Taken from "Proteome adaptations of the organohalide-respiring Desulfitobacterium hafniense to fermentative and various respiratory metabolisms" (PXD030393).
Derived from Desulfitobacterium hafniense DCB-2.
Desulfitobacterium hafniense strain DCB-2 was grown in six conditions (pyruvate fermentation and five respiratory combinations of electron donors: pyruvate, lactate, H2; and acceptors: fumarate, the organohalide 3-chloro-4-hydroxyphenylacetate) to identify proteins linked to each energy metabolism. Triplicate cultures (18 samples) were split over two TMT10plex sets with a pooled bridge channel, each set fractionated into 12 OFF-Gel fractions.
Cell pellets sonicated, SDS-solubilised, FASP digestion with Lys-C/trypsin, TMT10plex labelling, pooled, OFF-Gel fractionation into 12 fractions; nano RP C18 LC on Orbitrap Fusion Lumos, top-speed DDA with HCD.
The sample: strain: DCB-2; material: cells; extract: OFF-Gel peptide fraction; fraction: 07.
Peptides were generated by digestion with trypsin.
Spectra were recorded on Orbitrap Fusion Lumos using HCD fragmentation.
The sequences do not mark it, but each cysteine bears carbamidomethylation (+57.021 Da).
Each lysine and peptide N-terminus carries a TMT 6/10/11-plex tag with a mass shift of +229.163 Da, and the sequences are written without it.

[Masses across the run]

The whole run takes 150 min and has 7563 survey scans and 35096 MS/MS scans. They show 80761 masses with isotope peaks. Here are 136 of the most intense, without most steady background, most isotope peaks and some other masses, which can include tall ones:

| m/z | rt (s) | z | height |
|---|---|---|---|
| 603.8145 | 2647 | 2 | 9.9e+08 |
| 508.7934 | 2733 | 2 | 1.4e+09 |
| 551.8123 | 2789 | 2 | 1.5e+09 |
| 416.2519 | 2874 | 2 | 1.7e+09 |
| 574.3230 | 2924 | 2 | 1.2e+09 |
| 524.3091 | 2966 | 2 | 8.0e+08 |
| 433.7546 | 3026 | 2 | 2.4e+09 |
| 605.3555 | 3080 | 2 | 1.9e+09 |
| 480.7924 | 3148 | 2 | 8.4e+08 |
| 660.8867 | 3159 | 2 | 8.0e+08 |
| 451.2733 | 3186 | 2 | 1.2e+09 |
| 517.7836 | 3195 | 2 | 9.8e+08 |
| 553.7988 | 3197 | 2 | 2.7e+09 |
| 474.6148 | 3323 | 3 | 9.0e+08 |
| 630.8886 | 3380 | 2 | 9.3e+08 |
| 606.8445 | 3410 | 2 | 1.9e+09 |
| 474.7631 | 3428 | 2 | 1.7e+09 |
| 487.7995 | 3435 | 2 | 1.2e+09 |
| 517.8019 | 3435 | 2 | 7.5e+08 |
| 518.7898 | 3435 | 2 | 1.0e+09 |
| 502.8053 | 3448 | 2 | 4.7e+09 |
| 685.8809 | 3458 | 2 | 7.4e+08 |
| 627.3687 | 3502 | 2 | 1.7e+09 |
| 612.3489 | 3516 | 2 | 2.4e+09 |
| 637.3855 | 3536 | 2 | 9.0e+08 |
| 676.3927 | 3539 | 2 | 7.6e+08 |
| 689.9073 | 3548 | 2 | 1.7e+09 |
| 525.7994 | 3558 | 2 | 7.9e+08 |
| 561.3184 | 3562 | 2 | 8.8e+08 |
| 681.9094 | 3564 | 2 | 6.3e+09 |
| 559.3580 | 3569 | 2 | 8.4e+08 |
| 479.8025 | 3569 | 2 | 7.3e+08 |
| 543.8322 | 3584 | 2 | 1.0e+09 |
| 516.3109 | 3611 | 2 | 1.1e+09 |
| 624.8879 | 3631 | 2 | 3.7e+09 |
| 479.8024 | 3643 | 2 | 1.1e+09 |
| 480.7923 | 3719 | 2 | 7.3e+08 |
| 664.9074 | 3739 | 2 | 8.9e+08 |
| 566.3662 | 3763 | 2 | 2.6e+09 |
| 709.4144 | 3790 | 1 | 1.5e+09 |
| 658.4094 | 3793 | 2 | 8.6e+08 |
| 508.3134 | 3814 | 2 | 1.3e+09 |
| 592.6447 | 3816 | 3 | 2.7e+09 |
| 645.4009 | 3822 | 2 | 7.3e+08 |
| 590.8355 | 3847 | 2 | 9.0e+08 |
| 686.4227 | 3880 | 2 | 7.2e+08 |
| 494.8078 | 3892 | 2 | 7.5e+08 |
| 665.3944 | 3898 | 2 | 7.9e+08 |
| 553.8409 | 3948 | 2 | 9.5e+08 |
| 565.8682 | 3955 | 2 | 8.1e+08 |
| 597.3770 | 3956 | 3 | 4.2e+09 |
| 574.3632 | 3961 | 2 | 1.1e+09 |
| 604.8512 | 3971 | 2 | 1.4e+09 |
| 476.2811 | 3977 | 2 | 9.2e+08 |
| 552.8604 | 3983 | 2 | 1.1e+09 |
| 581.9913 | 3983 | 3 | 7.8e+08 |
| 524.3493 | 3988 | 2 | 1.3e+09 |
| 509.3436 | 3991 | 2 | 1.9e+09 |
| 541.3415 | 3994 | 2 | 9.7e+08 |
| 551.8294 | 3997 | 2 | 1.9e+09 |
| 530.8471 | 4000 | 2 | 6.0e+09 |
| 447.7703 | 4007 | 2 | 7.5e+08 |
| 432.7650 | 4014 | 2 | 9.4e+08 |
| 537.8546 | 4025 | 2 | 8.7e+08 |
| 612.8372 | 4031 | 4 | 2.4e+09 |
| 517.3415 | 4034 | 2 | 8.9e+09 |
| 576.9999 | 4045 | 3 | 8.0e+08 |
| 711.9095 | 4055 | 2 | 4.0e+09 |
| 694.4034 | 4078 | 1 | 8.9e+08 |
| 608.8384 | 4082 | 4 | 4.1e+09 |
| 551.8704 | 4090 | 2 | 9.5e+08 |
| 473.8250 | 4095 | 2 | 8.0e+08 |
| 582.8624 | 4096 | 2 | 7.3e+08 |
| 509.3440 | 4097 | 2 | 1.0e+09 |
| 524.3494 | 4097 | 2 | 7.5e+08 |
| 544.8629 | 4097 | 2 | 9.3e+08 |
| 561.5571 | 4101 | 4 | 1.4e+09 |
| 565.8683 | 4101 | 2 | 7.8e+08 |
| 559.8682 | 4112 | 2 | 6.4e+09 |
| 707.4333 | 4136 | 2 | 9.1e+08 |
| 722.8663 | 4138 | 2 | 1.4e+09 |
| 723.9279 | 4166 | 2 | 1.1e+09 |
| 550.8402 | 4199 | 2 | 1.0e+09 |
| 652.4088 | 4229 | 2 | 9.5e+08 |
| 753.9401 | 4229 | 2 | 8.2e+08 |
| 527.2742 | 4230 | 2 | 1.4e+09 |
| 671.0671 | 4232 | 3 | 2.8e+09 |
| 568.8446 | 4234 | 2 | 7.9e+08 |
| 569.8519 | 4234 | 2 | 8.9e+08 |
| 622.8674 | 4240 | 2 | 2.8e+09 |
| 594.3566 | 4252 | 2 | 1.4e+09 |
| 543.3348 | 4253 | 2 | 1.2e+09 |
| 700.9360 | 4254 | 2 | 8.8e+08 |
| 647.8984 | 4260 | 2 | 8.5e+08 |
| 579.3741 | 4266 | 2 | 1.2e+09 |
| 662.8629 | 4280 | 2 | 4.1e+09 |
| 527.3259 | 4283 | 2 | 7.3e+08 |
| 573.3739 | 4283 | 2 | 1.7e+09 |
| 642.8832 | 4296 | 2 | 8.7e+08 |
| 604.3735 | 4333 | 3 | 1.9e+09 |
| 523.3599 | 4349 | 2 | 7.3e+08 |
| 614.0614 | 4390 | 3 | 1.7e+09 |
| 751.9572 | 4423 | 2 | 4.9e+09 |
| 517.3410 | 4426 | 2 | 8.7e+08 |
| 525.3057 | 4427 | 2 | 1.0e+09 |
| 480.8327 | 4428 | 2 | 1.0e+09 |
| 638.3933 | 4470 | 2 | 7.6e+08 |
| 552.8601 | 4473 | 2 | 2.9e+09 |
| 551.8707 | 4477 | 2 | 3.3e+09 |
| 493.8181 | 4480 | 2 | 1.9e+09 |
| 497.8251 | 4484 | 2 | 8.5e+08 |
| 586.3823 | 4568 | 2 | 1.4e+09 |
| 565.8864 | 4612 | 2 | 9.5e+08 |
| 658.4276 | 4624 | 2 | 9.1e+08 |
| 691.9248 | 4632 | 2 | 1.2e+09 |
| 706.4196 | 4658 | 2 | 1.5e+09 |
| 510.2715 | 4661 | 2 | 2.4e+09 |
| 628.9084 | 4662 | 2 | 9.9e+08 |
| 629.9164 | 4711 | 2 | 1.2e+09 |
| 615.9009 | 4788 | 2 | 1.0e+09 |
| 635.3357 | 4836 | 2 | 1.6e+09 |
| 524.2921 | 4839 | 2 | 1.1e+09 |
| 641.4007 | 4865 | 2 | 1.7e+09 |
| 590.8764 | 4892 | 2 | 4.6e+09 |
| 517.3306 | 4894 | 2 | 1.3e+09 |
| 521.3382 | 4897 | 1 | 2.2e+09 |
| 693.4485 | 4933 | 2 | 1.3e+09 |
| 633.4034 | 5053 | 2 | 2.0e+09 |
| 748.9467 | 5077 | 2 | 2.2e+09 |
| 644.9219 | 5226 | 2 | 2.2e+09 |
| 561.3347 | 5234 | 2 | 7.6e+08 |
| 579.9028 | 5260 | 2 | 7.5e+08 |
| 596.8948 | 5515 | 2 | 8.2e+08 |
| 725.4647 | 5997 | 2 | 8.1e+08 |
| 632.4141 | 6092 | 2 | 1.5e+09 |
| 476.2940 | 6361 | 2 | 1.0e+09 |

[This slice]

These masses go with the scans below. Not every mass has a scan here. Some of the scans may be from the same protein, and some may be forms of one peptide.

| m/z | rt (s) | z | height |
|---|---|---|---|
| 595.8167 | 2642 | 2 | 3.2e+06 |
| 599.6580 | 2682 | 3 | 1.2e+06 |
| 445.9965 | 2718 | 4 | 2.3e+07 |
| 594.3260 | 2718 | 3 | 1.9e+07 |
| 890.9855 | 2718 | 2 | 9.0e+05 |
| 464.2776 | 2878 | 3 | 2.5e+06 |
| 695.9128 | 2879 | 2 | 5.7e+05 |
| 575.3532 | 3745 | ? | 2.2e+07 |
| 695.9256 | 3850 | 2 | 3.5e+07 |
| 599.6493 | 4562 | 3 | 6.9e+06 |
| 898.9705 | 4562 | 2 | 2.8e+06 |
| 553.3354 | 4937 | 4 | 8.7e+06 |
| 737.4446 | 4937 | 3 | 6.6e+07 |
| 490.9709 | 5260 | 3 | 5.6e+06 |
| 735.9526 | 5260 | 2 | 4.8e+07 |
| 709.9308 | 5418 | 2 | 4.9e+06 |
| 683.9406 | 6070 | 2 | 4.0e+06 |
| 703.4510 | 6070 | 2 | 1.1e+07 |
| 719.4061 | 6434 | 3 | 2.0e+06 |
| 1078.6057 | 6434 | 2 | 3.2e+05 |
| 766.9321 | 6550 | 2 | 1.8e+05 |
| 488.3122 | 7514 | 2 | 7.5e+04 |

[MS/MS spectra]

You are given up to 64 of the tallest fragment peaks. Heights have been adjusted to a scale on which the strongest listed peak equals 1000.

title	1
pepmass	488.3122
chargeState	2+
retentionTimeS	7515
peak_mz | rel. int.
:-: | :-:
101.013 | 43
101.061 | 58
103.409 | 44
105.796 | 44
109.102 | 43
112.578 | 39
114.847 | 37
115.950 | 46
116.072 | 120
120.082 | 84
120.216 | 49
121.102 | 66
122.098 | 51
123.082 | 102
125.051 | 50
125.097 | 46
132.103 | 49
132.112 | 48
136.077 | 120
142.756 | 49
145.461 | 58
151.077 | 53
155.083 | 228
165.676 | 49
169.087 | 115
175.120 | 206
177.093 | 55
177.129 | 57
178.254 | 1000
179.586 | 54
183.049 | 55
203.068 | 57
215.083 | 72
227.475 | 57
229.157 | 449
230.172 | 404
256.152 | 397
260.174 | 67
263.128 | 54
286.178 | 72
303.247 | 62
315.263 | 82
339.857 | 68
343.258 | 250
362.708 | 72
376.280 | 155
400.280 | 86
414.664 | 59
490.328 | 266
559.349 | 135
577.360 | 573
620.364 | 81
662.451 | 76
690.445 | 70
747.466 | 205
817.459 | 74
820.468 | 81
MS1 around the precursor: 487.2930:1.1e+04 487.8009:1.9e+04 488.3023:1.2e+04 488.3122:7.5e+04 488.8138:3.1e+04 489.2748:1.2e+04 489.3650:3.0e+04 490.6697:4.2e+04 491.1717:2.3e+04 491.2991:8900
Candidates, best first: {"LFSIGPL": 0.99}
From: uroporphyrinogen-III C-methyltransferase (Dhaf_0701, B8FVX9)
Peak labels: y1 132.103; y2 229.157; y3 286.178; b1 343.258; b2 490.328; b3 577.360; b4 690.445; b5 747.466; b3-H2O 559.349; a1 315.263; a4 662.451; imm(F) 120.082; tag ion 230.172

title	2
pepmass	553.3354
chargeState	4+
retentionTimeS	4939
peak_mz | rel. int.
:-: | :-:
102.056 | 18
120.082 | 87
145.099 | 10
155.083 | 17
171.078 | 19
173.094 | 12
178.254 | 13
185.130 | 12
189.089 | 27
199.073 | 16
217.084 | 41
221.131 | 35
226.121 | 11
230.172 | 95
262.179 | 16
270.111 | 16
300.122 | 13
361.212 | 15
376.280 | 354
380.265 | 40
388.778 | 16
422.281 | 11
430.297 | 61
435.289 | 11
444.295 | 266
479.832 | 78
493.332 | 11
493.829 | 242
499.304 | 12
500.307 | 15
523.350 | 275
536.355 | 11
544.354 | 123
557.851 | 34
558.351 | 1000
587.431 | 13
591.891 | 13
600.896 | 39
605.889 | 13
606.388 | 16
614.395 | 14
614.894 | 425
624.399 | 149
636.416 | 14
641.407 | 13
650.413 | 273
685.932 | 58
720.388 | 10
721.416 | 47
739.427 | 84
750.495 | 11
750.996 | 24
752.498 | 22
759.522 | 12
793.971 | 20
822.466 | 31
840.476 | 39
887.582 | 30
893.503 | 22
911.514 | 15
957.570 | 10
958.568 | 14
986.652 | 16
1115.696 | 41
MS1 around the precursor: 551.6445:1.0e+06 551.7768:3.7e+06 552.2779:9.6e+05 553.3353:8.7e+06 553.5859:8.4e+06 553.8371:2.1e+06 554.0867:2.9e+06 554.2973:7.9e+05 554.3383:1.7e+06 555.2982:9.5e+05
Candidates, best first: {"KATQVELAATDTFK": 0.99}
From: Phosphate propanoyltransferase (Dhaf_4034, B8FT28)
Peak labels: y1 376.280; y2 523.350; y2^2+ 262.179; y3 624.399; y4 739.427; y5 840.476; y6 911.514; b1 587.431; b3 759.522; b3^2+ 380.265; b4 887.582; b4^2+ 444.295; b5 986.652; b5^2+ 493.829; b6 1115.696; b6^2+ 558.351; b7^2+ 614.894; b8^2+ 650.413; b9^2+ 685.932; b11^2+ 793.971; y3-H2O 606.388; y4-H2O 721.416; y4-H2O^2+ 361.212; y5-H2O 822.466; y6-H2O 893.503; b4-H2O^2+ 435.289; b7-H2O^2+ 605.889; b8-H2O^2+ 641.407; int(AT-CO) 145.099; int(AT-H2O) 155.083; int(AT) 173.094; int(LA) 185.130; int(TD-CO) 189.089; int(TD-H2O) 199.073; int(TD) 217.084; imm(E) 102.056; imm(F) 120.082; tag ion 230.172

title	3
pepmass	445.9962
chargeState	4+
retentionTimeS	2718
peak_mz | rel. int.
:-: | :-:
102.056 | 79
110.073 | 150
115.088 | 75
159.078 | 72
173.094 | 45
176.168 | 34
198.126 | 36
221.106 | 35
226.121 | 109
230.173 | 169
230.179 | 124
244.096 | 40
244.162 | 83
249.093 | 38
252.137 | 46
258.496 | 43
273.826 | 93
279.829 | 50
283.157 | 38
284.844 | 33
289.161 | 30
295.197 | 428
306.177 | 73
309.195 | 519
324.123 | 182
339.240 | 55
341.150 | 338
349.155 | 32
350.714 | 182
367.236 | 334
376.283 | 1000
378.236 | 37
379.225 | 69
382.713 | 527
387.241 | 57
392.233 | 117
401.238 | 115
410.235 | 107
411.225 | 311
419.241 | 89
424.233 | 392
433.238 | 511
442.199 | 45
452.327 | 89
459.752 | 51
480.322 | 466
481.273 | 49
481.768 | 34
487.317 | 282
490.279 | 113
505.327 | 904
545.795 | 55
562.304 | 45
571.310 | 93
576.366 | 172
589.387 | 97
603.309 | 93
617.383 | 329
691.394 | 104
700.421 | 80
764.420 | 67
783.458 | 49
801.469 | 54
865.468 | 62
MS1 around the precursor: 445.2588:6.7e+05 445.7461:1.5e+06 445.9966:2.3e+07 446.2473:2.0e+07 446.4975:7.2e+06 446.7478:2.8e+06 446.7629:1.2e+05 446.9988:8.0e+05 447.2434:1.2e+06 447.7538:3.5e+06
Candidates, best first: {"HIHM(ox)TPQDAEK": 0.99}
From: Phosphate propanoyltransferase (Dhaf_4034, B8FT28)
Peak labels: y1 376.283; y2 505.327; y3 576.366; y4 691.394; y5^2+ 410.235; b1 367.236; b2 480.322; b3 617.383; b3^2+ 309.195; b4 764.420; b4^2+ 382.713; b5 865.468; b5^2+ 433.238; b5^3+ 289.161; b6^2+ 481.768; b7^2+ 545.795; b8^2+ 603.309; y2-H2O 487.317; y2-H2O^2+ 244.162; b4-CH4SO 700.421; b5-CH4SO 801.469; b5-H2O^2+ 424.233; a1 339.240; a2 452.327; a3 589.387; int(PQ-CO) 198.126; int(PQ) 226.121; int(QD) 244.096; int(M(ox)T) 249.093; int(PQD) 341.150; int(TPQD) 442.199; imm(E) 102.056; imm(H) 110.073; tag ion 230.173

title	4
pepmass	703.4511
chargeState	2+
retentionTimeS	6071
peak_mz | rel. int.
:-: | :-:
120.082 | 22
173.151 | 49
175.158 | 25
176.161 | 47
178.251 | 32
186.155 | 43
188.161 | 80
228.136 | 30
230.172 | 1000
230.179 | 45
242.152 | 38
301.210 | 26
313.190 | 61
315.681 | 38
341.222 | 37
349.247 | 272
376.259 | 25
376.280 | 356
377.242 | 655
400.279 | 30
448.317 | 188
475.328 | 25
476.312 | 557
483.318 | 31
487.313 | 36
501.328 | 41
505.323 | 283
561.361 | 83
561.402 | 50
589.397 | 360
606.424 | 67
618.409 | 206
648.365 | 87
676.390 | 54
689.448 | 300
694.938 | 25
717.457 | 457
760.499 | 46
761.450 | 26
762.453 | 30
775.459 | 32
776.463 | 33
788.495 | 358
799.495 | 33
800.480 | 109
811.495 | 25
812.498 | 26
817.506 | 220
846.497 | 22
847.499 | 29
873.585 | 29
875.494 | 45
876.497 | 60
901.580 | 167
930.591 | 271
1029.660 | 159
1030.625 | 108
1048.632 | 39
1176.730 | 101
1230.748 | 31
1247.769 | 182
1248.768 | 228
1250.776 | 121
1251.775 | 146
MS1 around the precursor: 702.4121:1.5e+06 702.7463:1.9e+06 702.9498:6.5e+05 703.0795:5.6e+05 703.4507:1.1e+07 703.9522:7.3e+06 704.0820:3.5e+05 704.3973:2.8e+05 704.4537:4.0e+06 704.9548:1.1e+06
Candidates, best first: {"FVLQAIEK": 0.99}
From: 4Fe-4S ferredoxin iron-sulfur binding domain protein (Dhaf_2122, B8FS20)
Peak labels: y1 376.280; y2 505.323; y3 618.409; y4 689.448; y5 817.506; y6 930.591; y7 1029.660; b1 377.242; b2 476.312; b3 589.397; b4 717.457; b5 788.495; b6 901.580; b7 1030.625; y2-H2O 487.313; y5-H2O 799.495; y5-NH3 800.480; a1 349.247; a2 448.317; a3 561.402; a5 760.499; a6 873.585; parent-NH3^2+ 694.938; int(LQ) 242.152; int(LQA) 313.190; int(VLQ) 341.222; imm(F) 120.082; tag ion 230.172
Looks chimeric with: AVTM(ox)LNIASIAVDGQK, charge 3, m/z 702.41; its peaks: b2 400.279; b3 501.328; y3 561.361; b4 648.365; y4 676.390; b5 761.450; y5 775.459; y6 846.497; b6 875.494

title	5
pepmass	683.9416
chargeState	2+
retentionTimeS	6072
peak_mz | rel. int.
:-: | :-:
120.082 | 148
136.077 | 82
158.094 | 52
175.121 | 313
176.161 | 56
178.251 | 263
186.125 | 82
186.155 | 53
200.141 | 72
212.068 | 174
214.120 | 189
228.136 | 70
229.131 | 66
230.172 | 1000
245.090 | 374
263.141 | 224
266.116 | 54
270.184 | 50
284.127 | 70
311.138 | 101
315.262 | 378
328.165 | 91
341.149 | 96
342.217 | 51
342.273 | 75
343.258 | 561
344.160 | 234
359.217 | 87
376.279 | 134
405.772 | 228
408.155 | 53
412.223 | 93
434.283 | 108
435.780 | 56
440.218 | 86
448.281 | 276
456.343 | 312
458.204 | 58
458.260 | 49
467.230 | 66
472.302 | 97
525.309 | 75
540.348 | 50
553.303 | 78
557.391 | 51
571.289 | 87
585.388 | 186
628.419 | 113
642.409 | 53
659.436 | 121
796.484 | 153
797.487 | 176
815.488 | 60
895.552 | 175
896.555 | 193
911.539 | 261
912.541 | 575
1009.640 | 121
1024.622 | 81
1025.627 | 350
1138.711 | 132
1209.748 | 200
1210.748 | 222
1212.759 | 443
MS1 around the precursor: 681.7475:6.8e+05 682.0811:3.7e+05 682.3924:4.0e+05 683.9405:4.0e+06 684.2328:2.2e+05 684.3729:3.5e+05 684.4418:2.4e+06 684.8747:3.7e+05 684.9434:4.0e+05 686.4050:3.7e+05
Candidates, best first: {"ILPGEGVLLAR": 0.99}
From: uroporphyrinogen-III C-methyltransferase (Dhaf_0701, B8FVX9)
Peak labels: y1 175.121; y6 628.419; y9 911.539; y10 1024.622; b1 343.258; b2 456.343; b6 796.484; b7 895.552; y1-NH3 158.094; y2-NH3 229.131; y3-NH3 342.217; a1 315.262; int(PGE-H2O) 266.116; int(GVL) 270.184; int(PGE) 284.127; int(PGEG) 341.149; int(PGEGV) 440.218; int(PGEGVL) 553.303; tag ion 230.172; b7 M+1 896.555

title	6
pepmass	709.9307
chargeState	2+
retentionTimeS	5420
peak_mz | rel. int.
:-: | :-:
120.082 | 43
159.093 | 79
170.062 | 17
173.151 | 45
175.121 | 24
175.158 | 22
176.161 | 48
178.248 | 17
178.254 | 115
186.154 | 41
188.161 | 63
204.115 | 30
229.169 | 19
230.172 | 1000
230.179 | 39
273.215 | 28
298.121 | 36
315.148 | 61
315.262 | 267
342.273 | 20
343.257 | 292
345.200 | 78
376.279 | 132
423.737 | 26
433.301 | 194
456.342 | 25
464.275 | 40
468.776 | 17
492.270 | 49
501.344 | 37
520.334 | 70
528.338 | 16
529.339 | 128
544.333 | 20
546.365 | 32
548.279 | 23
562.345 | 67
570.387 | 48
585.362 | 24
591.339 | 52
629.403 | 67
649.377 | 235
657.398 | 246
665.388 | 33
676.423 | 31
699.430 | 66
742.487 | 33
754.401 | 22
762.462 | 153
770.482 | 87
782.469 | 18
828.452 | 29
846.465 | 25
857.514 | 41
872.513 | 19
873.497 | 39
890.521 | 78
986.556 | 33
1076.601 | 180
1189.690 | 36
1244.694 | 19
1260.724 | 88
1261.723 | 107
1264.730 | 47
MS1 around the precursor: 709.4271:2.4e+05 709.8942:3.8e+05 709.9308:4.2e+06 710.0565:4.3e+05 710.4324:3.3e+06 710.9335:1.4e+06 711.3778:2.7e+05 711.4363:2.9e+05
Candidates, best first: {"IWQISEGK": 0.99}
From: 4Fe-4S ferredoxin iron-sulfur binding domain protein (Dhaf_2122, B8FS20)
Peak labels: y1 376.279; y2 433.301; y3 562.345; y4 649.377; y5 762.462; y6 890.521; y7 1076.601; b1 343.257; b2 529.339; b3 657.398; b4 770.482; b5 857.514; b6 986.556; y3-H2O 544.333; y6-H2O 872.513; y6-NH3 873.497; a1 315.262; a2 501.344; a3 629.403; a4 742.487; int(WQ) 315.148; imm(W) 159.093; tag ion 230.172

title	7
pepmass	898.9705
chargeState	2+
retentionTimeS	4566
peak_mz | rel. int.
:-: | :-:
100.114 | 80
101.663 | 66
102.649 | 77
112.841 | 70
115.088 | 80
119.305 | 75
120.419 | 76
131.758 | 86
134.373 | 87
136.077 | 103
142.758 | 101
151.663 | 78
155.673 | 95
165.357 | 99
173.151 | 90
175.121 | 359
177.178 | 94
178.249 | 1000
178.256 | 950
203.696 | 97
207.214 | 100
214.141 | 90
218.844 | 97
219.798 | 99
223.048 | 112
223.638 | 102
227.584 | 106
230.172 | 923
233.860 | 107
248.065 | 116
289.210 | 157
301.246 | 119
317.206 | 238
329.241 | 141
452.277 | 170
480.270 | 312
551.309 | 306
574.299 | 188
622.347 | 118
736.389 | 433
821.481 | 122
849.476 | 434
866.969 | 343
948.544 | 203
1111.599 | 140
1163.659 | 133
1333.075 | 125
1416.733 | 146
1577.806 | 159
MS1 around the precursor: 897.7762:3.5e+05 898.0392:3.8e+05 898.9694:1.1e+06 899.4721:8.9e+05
Candidates, best first: {"SYAANLVQM(ox)GENVR": 0.99}
From: 4Fe-4S ferredoxin iron-sulfur binding domain protein (Dhaf_2122, B8FS20)
Peak labels: y1 175.121; y5 574.299; b1 317.206; b2 480.270; b3 551.309; b4 622.347; b5 736.389; b6 849.476; b7 948.544; y10-CH4SO 1111.599; y13-CH4SO 1416.733; a1 289.210; a2 452.277; a6 821.481; parent-CH4SO^2+ 866.969; imm(Y) 136.077; tag ion 230.172

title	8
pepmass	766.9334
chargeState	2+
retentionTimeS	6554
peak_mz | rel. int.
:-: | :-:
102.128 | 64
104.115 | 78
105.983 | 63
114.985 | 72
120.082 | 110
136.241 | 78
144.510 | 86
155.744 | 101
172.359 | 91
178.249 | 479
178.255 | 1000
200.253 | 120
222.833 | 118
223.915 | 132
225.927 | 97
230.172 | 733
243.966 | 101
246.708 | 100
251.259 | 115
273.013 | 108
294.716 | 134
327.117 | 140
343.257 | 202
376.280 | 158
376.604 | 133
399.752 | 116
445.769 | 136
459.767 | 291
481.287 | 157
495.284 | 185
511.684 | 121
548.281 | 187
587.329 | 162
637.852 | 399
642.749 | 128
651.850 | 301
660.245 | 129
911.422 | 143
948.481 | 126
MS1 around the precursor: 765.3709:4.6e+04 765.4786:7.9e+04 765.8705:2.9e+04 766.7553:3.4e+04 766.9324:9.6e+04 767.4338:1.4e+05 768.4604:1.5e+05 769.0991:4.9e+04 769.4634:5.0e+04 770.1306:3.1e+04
Candidates, best first: unidentified

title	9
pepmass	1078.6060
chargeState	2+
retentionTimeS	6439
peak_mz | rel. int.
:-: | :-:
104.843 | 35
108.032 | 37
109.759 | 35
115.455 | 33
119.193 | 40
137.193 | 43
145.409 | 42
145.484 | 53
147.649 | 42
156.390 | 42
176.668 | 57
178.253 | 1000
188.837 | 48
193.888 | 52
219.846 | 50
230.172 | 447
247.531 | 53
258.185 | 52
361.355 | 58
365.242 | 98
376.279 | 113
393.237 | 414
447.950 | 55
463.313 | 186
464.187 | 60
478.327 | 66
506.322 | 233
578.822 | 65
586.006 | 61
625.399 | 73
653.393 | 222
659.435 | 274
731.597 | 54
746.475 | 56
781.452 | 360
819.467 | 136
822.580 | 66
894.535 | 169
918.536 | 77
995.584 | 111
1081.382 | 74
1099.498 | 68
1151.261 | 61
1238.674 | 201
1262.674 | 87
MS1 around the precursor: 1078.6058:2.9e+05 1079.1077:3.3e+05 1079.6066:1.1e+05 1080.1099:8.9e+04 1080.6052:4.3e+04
Candidates, best first: {"YLFQLTGGEVCPVSK": 0.99}
From: Uncharacterized protein (Dhaf_4204, B8FTW9)
Peak labels: y1 376.279; y2 463.313; y4 659.435; y5 819.467; y6 918.536; y10 1262.674; b1 393.237; b2 506.322; b3 653.393; b4 781.452; b5 894.535; b6 995.584; b9 1238.674; a1 365.242; a2 478.327; a3 625.399; tag ion 230.172

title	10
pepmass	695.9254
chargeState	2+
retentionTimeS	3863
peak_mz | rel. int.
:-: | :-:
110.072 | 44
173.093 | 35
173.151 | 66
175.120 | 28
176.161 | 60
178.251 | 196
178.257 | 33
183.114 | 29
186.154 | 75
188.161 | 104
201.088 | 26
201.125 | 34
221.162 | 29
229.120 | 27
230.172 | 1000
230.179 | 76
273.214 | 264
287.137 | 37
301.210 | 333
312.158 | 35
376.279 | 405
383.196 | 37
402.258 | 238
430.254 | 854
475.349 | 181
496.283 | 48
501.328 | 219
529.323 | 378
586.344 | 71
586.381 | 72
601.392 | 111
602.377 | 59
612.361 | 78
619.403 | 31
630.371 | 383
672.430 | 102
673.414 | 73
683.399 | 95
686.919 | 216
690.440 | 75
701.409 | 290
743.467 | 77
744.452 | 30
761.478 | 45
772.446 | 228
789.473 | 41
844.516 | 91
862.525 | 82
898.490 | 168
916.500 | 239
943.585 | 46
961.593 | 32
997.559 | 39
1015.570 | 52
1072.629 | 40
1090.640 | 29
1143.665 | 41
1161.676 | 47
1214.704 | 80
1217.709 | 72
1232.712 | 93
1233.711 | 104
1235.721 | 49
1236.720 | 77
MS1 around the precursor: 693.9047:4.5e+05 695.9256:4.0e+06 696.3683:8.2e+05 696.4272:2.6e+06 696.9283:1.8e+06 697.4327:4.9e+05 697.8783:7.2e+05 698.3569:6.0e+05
Candidates, best first: not identified

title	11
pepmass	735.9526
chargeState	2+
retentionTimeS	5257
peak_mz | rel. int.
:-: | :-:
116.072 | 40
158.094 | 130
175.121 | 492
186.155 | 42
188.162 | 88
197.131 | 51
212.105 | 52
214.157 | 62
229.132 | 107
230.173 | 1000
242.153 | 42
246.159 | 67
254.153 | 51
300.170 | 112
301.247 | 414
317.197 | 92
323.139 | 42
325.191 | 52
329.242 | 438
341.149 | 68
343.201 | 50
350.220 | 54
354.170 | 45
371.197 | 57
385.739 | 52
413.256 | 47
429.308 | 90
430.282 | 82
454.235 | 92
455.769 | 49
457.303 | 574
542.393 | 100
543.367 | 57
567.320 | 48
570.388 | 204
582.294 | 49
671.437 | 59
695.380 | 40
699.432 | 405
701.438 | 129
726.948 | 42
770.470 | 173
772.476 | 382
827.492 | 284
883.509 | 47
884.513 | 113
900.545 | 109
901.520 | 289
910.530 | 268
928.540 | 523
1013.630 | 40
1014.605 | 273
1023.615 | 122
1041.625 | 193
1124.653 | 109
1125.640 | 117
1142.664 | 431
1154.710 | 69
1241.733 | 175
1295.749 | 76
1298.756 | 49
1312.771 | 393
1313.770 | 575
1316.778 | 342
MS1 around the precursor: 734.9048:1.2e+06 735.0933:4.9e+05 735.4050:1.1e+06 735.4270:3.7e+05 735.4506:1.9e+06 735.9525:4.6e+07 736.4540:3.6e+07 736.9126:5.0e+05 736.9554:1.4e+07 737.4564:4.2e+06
Candidates, best first: {"VQIEAGTIIAAR": 0.99}
From: Phosphate propanoyltransferase (Dhaf_4034, B8FT28)
Peak labels: y1 175.121; y2 246.159; y3 317.197; y4 430.282; y5 543.367; y7 701.438; y8 772.476; y9 901.520; y10 1014.605; y11 1142.664; b1 329.242; b2 457.303; b3 570.388; b4 699.432; b5 770.470; b6 827.492; b7 928.540; b8 1041.625; b9 1154.710; y1-NH3 158.094; y2-NH3 229.132; y3-NH3 300.170; y4-NH3 413.256; y9-H2O 883.509; y11-H2O 1124.653; y11-NH3 1125.640; b7-H2O 910.530; b8-H2O 1023.615; a1 301.247; a2 429.308; a3 542.393; a4 671.437; a7 900.545; a8 1013.630; parent-H2O^2+ 726.948; int(QI-CO) 214.157; int(QI) 242.153; int(AGTI) 343.201; int(QIE) 371.197; tag ion 230.173

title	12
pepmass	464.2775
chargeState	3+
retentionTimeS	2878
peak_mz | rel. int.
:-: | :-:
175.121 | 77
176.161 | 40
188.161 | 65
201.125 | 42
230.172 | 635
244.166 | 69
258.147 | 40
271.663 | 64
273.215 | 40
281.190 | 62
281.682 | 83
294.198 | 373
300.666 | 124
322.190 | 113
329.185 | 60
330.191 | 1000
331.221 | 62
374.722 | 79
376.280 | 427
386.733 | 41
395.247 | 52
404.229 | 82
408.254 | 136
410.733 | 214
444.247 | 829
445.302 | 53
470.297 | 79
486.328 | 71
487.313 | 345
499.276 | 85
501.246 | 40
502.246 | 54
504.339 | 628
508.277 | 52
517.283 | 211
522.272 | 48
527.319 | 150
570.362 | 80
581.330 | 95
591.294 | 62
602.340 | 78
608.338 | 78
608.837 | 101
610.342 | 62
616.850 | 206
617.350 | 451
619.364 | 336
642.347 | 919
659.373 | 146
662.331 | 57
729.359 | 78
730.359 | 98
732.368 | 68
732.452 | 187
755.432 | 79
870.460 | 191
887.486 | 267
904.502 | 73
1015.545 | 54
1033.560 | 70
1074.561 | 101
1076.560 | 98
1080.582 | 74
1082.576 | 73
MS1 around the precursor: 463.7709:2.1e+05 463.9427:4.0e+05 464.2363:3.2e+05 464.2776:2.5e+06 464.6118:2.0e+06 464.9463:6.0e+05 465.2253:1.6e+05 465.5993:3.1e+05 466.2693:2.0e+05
Candidates, best first: {"TRGDIDQK": 0.99}
From: 4Fe-4S ferredoxin iron-sulfur binding domain protein (Dhaf_2122, B8FS20)
Peak labels: y1 376.280; y2 504.339; y3 619.364; y4 732.452; y6 904.502; b1 331.221; b2^2+ 244.166; b4 659.373; b4^2+ 330.191; b5^2+ 386.733; b6 887.486; b6^2+ 444.247; b7 1015.545; b7^2+ 508.277; y2-H2O 486.328; y2-NH3 487.313; y3-NH3 602.340; b2-NH3 470.297; b3-NH3 527.319; b4-NH3 642.347; b5-NH3 755.432; b6-NH3 870.460; b7-H2O^2+ 499.276; tag ion 230.172

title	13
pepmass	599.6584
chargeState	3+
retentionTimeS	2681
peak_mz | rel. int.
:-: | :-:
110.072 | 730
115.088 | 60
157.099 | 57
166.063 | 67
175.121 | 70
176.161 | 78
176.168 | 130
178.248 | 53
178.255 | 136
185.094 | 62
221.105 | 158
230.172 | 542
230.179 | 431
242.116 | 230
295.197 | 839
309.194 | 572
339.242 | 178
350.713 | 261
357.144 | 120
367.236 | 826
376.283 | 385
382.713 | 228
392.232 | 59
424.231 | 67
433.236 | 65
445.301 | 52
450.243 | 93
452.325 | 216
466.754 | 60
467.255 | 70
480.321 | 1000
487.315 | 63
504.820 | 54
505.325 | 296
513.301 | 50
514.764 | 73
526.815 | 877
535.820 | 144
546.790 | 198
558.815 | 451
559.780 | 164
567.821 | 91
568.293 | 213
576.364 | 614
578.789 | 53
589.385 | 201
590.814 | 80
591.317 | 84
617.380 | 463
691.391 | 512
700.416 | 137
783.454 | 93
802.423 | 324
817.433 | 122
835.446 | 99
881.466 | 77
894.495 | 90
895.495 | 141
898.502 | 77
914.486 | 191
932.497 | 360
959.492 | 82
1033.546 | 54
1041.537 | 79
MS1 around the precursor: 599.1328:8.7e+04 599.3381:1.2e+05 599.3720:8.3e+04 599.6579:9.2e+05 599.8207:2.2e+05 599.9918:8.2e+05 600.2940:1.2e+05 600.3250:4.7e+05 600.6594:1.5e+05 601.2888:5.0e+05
Against scan 3, this peptide measures about 16.00 Da heavier. Shared peaks include scan 3's b3, b3^2+, b4^2+, b5^2+, y1, y2, y3 and y4.
Candidates, best first: {"HIHM(ox)TP(ox)QDAEK": 0.70}
From: Phosphate propanoyltransferase (Dhaf_4034, B8FT28), if the peptide is right
Peak labels: y1 376.283; y2 505.325; y3 576.364; y4 691.391; y6 932.497; y6^2+ 466.754; y7 1033.546; b1 367.236; b2 480.321; b3 617.380; b3^2+ 309.194; b4^2+ 382.713; b5^2+ 433.236; y2-H2O 487.315; y5-NH3 802.423; y6-H2O 914.486; b4-CH4SO 700.416; b5-H2O^2+ 424.231; a1 339.242; a2 452.325; a3 589.385; int(P(ox)Q) 242.116; int(P(ox)QD) 357.144; imm(H) 110.072; tag ion 230.172; y6^2+ M+1 467.255

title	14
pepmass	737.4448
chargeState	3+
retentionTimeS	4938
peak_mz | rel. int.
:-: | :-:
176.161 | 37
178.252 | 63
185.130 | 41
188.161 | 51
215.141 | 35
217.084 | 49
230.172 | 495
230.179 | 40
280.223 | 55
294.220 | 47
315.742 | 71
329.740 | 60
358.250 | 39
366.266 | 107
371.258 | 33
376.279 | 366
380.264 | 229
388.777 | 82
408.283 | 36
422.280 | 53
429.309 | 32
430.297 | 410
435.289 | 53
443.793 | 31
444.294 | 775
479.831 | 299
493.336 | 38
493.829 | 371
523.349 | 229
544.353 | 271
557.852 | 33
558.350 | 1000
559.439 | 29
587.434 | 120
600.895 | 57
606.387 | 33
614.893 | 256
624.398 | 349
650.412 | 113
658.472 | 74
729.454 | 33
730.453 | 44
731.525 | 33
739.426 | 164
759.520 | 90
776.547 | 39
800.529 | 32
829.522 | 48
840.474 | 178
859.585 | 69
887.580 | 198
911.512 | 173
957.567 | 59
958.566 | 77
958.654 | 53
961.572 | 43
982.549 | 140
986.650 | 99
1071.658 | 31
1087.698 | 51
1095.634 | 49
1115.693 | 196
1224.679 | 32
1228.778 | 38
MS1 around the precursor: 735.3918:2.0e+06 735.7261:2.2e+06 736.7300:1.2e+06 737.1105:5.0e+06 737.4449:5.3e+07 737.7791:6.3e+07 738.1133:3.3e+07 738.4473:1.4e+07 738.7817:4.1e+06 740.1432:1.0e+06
The same neutral mass as scan 2, in a different charge state and at about the same time. The peaks in common include that scan's b7^2+, b8^2+, y1, y2, y3, y4, y5 and y6.
Candidates, best first: {"KATQVELAATDTFK": 0.99}
From: Phosphate propanoyltransferase (Dhaf_4034, B8FT28)
Peak labels: y1 376.279; y2 523.349; y3 624.398; y4 739.426; y5 840.474; y6 911.512; y7 982.549; y8 1095.634; y9 1224.679; b1 587.434; b1^2+ 294.220; b2 658.472; b2^2+ 329.740; b3 759.520; b3^2+ 380.264; b4 887.580; b4^2+ 444.294; b5 986.650; b5^2+ 493.829; b6 1115.693; b6^2+ 558.350; b7 1228.778; b7^2+ 614.893; b8^2+ 650.412; y3-H2O 606.387; b3-H2O^2+ 371.258; b4-H2O^2+ 435.289; a1 559.439; a3 731.525; a4 859.585; a5 958.654; a6 1087.698; int(LA) 185.130; int(TD) 217.084; tag ion 230.172

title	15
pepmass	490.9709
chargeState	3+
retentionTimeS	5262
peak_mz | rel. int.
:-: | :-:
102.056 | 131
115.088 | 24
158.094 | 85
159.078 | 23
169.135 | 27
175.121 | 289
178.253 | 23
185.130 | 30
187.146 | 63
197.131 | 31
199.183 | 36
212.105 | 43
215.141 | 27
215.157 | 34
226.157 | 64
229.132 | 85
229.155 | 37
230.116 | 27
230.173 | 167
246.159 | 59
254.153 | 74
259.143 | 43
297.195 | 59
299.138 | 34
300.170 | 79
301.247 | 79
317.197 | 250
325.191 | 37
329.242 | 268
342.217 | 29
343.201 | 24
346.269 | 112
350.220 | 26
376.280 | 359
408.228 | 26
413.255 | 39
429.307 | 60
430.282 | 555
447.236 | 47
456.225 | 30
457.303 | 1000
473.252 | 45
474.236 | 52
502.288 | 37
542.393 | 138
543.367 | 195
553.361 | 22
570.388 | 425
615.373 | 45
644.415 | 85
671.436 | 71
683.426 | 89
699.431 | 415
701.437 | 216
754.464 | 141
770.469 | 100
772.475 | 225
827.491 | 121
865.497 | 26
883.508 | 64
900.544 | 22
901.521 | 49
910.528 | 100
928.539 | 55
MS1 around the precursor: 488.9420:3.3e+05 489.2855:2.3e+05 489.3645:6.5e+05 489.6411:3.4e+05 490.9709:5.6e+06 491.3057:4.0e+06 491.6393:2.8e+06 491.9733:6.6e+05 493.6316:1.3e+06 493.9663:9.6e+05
The same neutral mass as scan 11, in a different charge state and at about the same time. Shared peaks include scan 11's y1, y2, y3, y4, y5, y7, y8 and y9.
Candidates, best first: {"VQIEAGTIIAAR": 0.99}
From: Phosphate propanoyltransferase (Dhaf_4034, B8FT28)
Peak labels: y1 175.121; y2 246.159; y3 317.197; y4 430.282; y5 543.367; y6 644.415; y7 701.437; y8 772.475; y9 901.521; b1 329.242; b2 457.303; b3 570.388; b4 699.431; b5 770.469; b6 827.491; b7 928.539; y1-NH3 158.094; y2-NH3 229.132; y3-NH3 300.170; y4-NH3 413.255; y7-H2O 683.426; y7-H2O^2+ 342.217; y8-H2O 754.464; y9-H2O 883.508; b3-NH3 553.361; b7-H2O 910.528; a1 301.247; a2 429.307; a3 542.393; a4 671.436; a7 900.544; int(GT) 159.078; int(IA) 185.130; int(TI-CO) 187.146; int(TI-H2O) 197.131; int(AGT-H2O) 212.105; int(TI) 215.141; int(AGT) 230.116; int(AGTI) 343.201; imm(E) 102.056; tag ion 230.173

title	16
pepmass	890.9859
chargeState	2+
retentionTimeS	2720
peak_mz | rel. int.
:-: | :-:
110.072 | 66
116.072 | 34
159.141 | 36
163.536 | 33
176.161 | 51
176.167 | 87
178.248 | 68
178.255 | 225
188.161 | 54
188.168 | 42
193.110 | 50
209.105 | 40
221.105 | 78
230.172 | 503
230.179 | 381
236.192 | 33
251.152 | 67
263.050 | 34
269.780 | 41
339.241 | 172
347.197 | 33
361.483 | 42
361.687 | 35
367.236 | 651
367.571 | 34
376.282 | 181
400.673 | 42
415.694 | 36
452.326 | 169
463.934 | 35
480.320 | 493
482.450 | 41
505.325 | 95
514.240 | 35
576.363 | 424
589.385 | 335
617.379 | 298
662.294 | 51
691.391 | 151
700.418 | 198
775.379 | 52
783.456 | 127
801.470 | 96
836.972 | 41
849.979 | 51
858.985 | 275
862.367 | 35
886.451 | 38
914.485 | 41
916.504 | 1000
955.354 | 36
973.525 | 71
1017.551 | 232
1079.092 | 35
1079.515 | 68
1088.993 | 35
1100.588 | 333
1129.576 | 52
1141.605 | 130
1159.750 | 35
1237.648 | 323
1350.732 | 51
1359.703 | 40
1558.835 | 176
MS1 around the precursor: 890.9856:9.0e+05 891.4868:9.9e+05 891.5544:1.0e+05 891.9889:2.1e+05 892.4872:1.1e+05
Same neutral mass as scan 3, at another charge and at about the same time. The peaks in common include that scan's b1, b2, b3, y1, y2, y3 and y4.
Candidates, best first: {"HIHM(ox)TPQDAEK": 0.99}
From: Phosphate propanoyltransferase (Dhaf_4034, B8FT28)
Peak labels: y1 376.282; y2 505.325; y3 576.363; y4 691.391; y6 916.504; y7 1017.551; b1 367.236; b2 480.320; b3 617.379; y8-CH4SO 1100.588; y9-CH4SO 1237.648; y10-CH4SO 1350.732; b4-CH4SO 700.418; b5-CH4SO 801.470; b8-CH4SO 1141.605; a1 339.241; a2 452.326; a3 589.385; parent-CH4SO^2+ 858.985; int(IH) 251.152; imm(H) 110.072; tag ion 230.172

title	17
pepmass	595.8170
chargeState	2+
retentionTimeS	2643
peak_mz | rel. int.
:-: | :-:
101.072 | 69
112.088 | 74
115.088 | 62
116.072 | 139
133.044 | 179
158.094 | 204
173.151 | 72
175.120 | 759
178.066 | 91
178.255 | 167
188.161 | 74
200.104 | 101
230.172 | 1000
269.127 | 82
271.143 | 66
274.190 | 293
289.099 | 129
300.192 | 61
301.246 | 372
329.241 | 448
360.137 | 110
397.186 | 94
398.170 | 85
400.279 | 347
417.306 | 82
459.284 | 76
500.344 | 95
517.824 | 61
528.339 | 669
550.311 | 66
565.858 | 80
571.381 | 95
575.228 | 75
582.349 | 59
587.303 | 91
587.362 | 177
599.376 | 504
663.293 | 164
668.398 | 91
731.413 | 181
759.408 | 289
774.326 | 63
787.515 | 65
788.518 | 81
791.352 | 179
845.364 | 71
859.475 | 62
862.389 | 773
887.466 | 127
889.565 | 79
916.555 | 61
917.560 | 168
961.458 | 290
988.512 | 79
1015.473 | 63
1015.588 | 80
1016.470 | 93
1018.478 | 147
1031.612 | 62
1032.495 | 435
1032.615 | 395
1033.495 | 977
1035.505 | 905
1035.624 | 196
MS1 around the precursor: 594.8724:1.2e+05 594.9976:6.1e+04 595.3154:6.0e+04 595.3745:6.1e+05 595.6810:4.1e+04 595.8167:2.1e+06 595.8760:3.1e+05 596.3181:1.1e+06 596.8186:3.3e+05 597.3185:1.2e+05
Candidates, best first: {"VAQACQER": 0.99}
From: Uncharacterized protein (Dhaf_4840, B8FZ83)
Peak labels: y1 175.120; y5 663.293; y6 791.352; y7 862.389; b1 329.241; b2 400.279; b3 528.339; b4 599.376; b5 759.408; b6 887.466; y1-NH3 158.094; y4-NH3 575.228; y6-NH3 774.326; y7-NH3 845.364; b4-NH3 582.349; a1 301.246; a3 500.344; a4 571.381; a5 731.413; a6 859.475; parent-NH3^2+ 587.303; int(AQA) 271.143; int(QAC) 360.137; imm(Q) 101.072; imm(R-NH3) 112.088; imm(C(cam)) 133.044; tag ion 230.172

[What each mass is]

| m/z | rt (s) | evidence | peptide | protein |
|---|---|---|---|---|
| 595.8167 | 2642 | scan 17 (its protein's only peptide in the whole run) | VAQACQER | Uncharacterized protein (B8FZ83) (rests on one peptide) |
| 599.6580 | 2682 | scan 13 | HIHM(ox)TP(ox)QDAEK (uncertain) | Phosphate propanoyltransferase (B8FT28), if the peptide is right |
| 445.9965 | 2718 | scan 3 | HIHM(ox)TPQDAEK | Phosphate propanoyltransferase (B8FT28) |
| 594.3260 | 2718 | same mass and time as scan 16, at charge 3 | HIHM(ox)TPQDAEK | Phosphate propanoyltransferase (B8FT28) |
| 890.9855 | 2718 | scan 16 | HIHM(ox)TPQDAEK | Phosphate propanoyltransferase (B8FT28) |
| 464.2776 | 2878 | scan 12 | TRGDIDQK | 4Fe-4S ferredoxin iron-sulfur binding domain protein (B8FS20) |
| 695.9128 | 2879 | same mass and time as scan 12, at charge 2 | TRGDIDQK | 4Fe-4S ferredoxin iron-sulfur binding domain protein (B8FS20) |
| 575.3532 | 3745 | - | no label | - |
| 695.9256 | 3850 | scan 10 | no label | - |
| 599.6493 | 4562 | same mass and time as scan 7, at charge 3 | SYAANLVQM(ox)GENVR | 4Fe-4S ferredoxin iron-sulfur binding domain protein (B8FS20) |
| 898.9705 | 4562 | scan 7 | SYAANLVQM(ox)GENVR | 4Fe-4S ferredoxin iron-sulfur binding domain protein (B8FS20) |
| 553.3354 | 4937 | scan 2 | KATQVELAATDTFK | Phosphate propanoyltransferase (B8FT28) |
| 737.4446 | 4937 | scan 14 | KATQVELAATDTFK | Phosphate propanoyltransferase (B8FT28) |
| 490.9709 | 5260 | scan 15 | VQIEAGTIIAAR | Phosphate propanoyltransferase (B8FT28) |
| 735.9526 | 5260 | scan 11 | VQIEAGTIIAAR | Phosphate propanoyltransferase (B8FT28) |
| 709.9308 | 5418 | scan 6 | IWQISEGK | 4Fe-4S ferredoxin iron-sulfur binding domain protein (B8FS20) |
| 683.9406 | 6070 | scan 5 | ILPGEGVLLAR | uroporphyrinogen-III C-methyltransferase (B8FVX9) |
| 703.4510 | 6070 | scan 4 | FVLQAIEK | 4Fe-4S ferredoxin iron-sulfur binding domain protein (B8FS20) |
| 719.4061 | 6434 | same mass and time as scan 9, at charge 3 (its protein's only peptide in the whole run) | YLFQLTGGEVCPVSK | Uncharacterized protein (B8FTW9) (rests on one peptide) |
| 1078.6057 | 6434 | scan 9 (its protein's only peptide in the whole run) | YLFQLTGGEVCPVSK | Uncharacterized protein (B8FTW9) (rests on one peptide) |
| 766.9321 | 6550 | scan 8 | no label | - |
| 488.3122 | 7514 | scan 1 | LFSIGPL | uroporphyrinogen-III C-methyltransferase (B8FVX9) |

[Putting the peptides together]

- Scans 1 and 5: 2 peptides of uroporphyrinogen-III C-methyltransferase (Dhaf_0701, B8FVX9). These scans cover residues 378-388 and 464-470 of its 504 residues.
- Scans 2, 3, 11, 14, 15 and 16: 3 peptides of Phosphate propanoyltransferase (Dhaf_4034, B8FT28). These scans cover residues 70-83 and 111-133 of its 192 residues. Scan 13 may belong here too.
- Scans 4, 6, 7 and 12: 4 peptides of 4Fe-4S ferredoxin iron-sulfur binding domain protein (Dhaf_2122, B8FS20). These scans cover residues 62-69, 111-118, 239-252 and 362-369 of its 421 residues.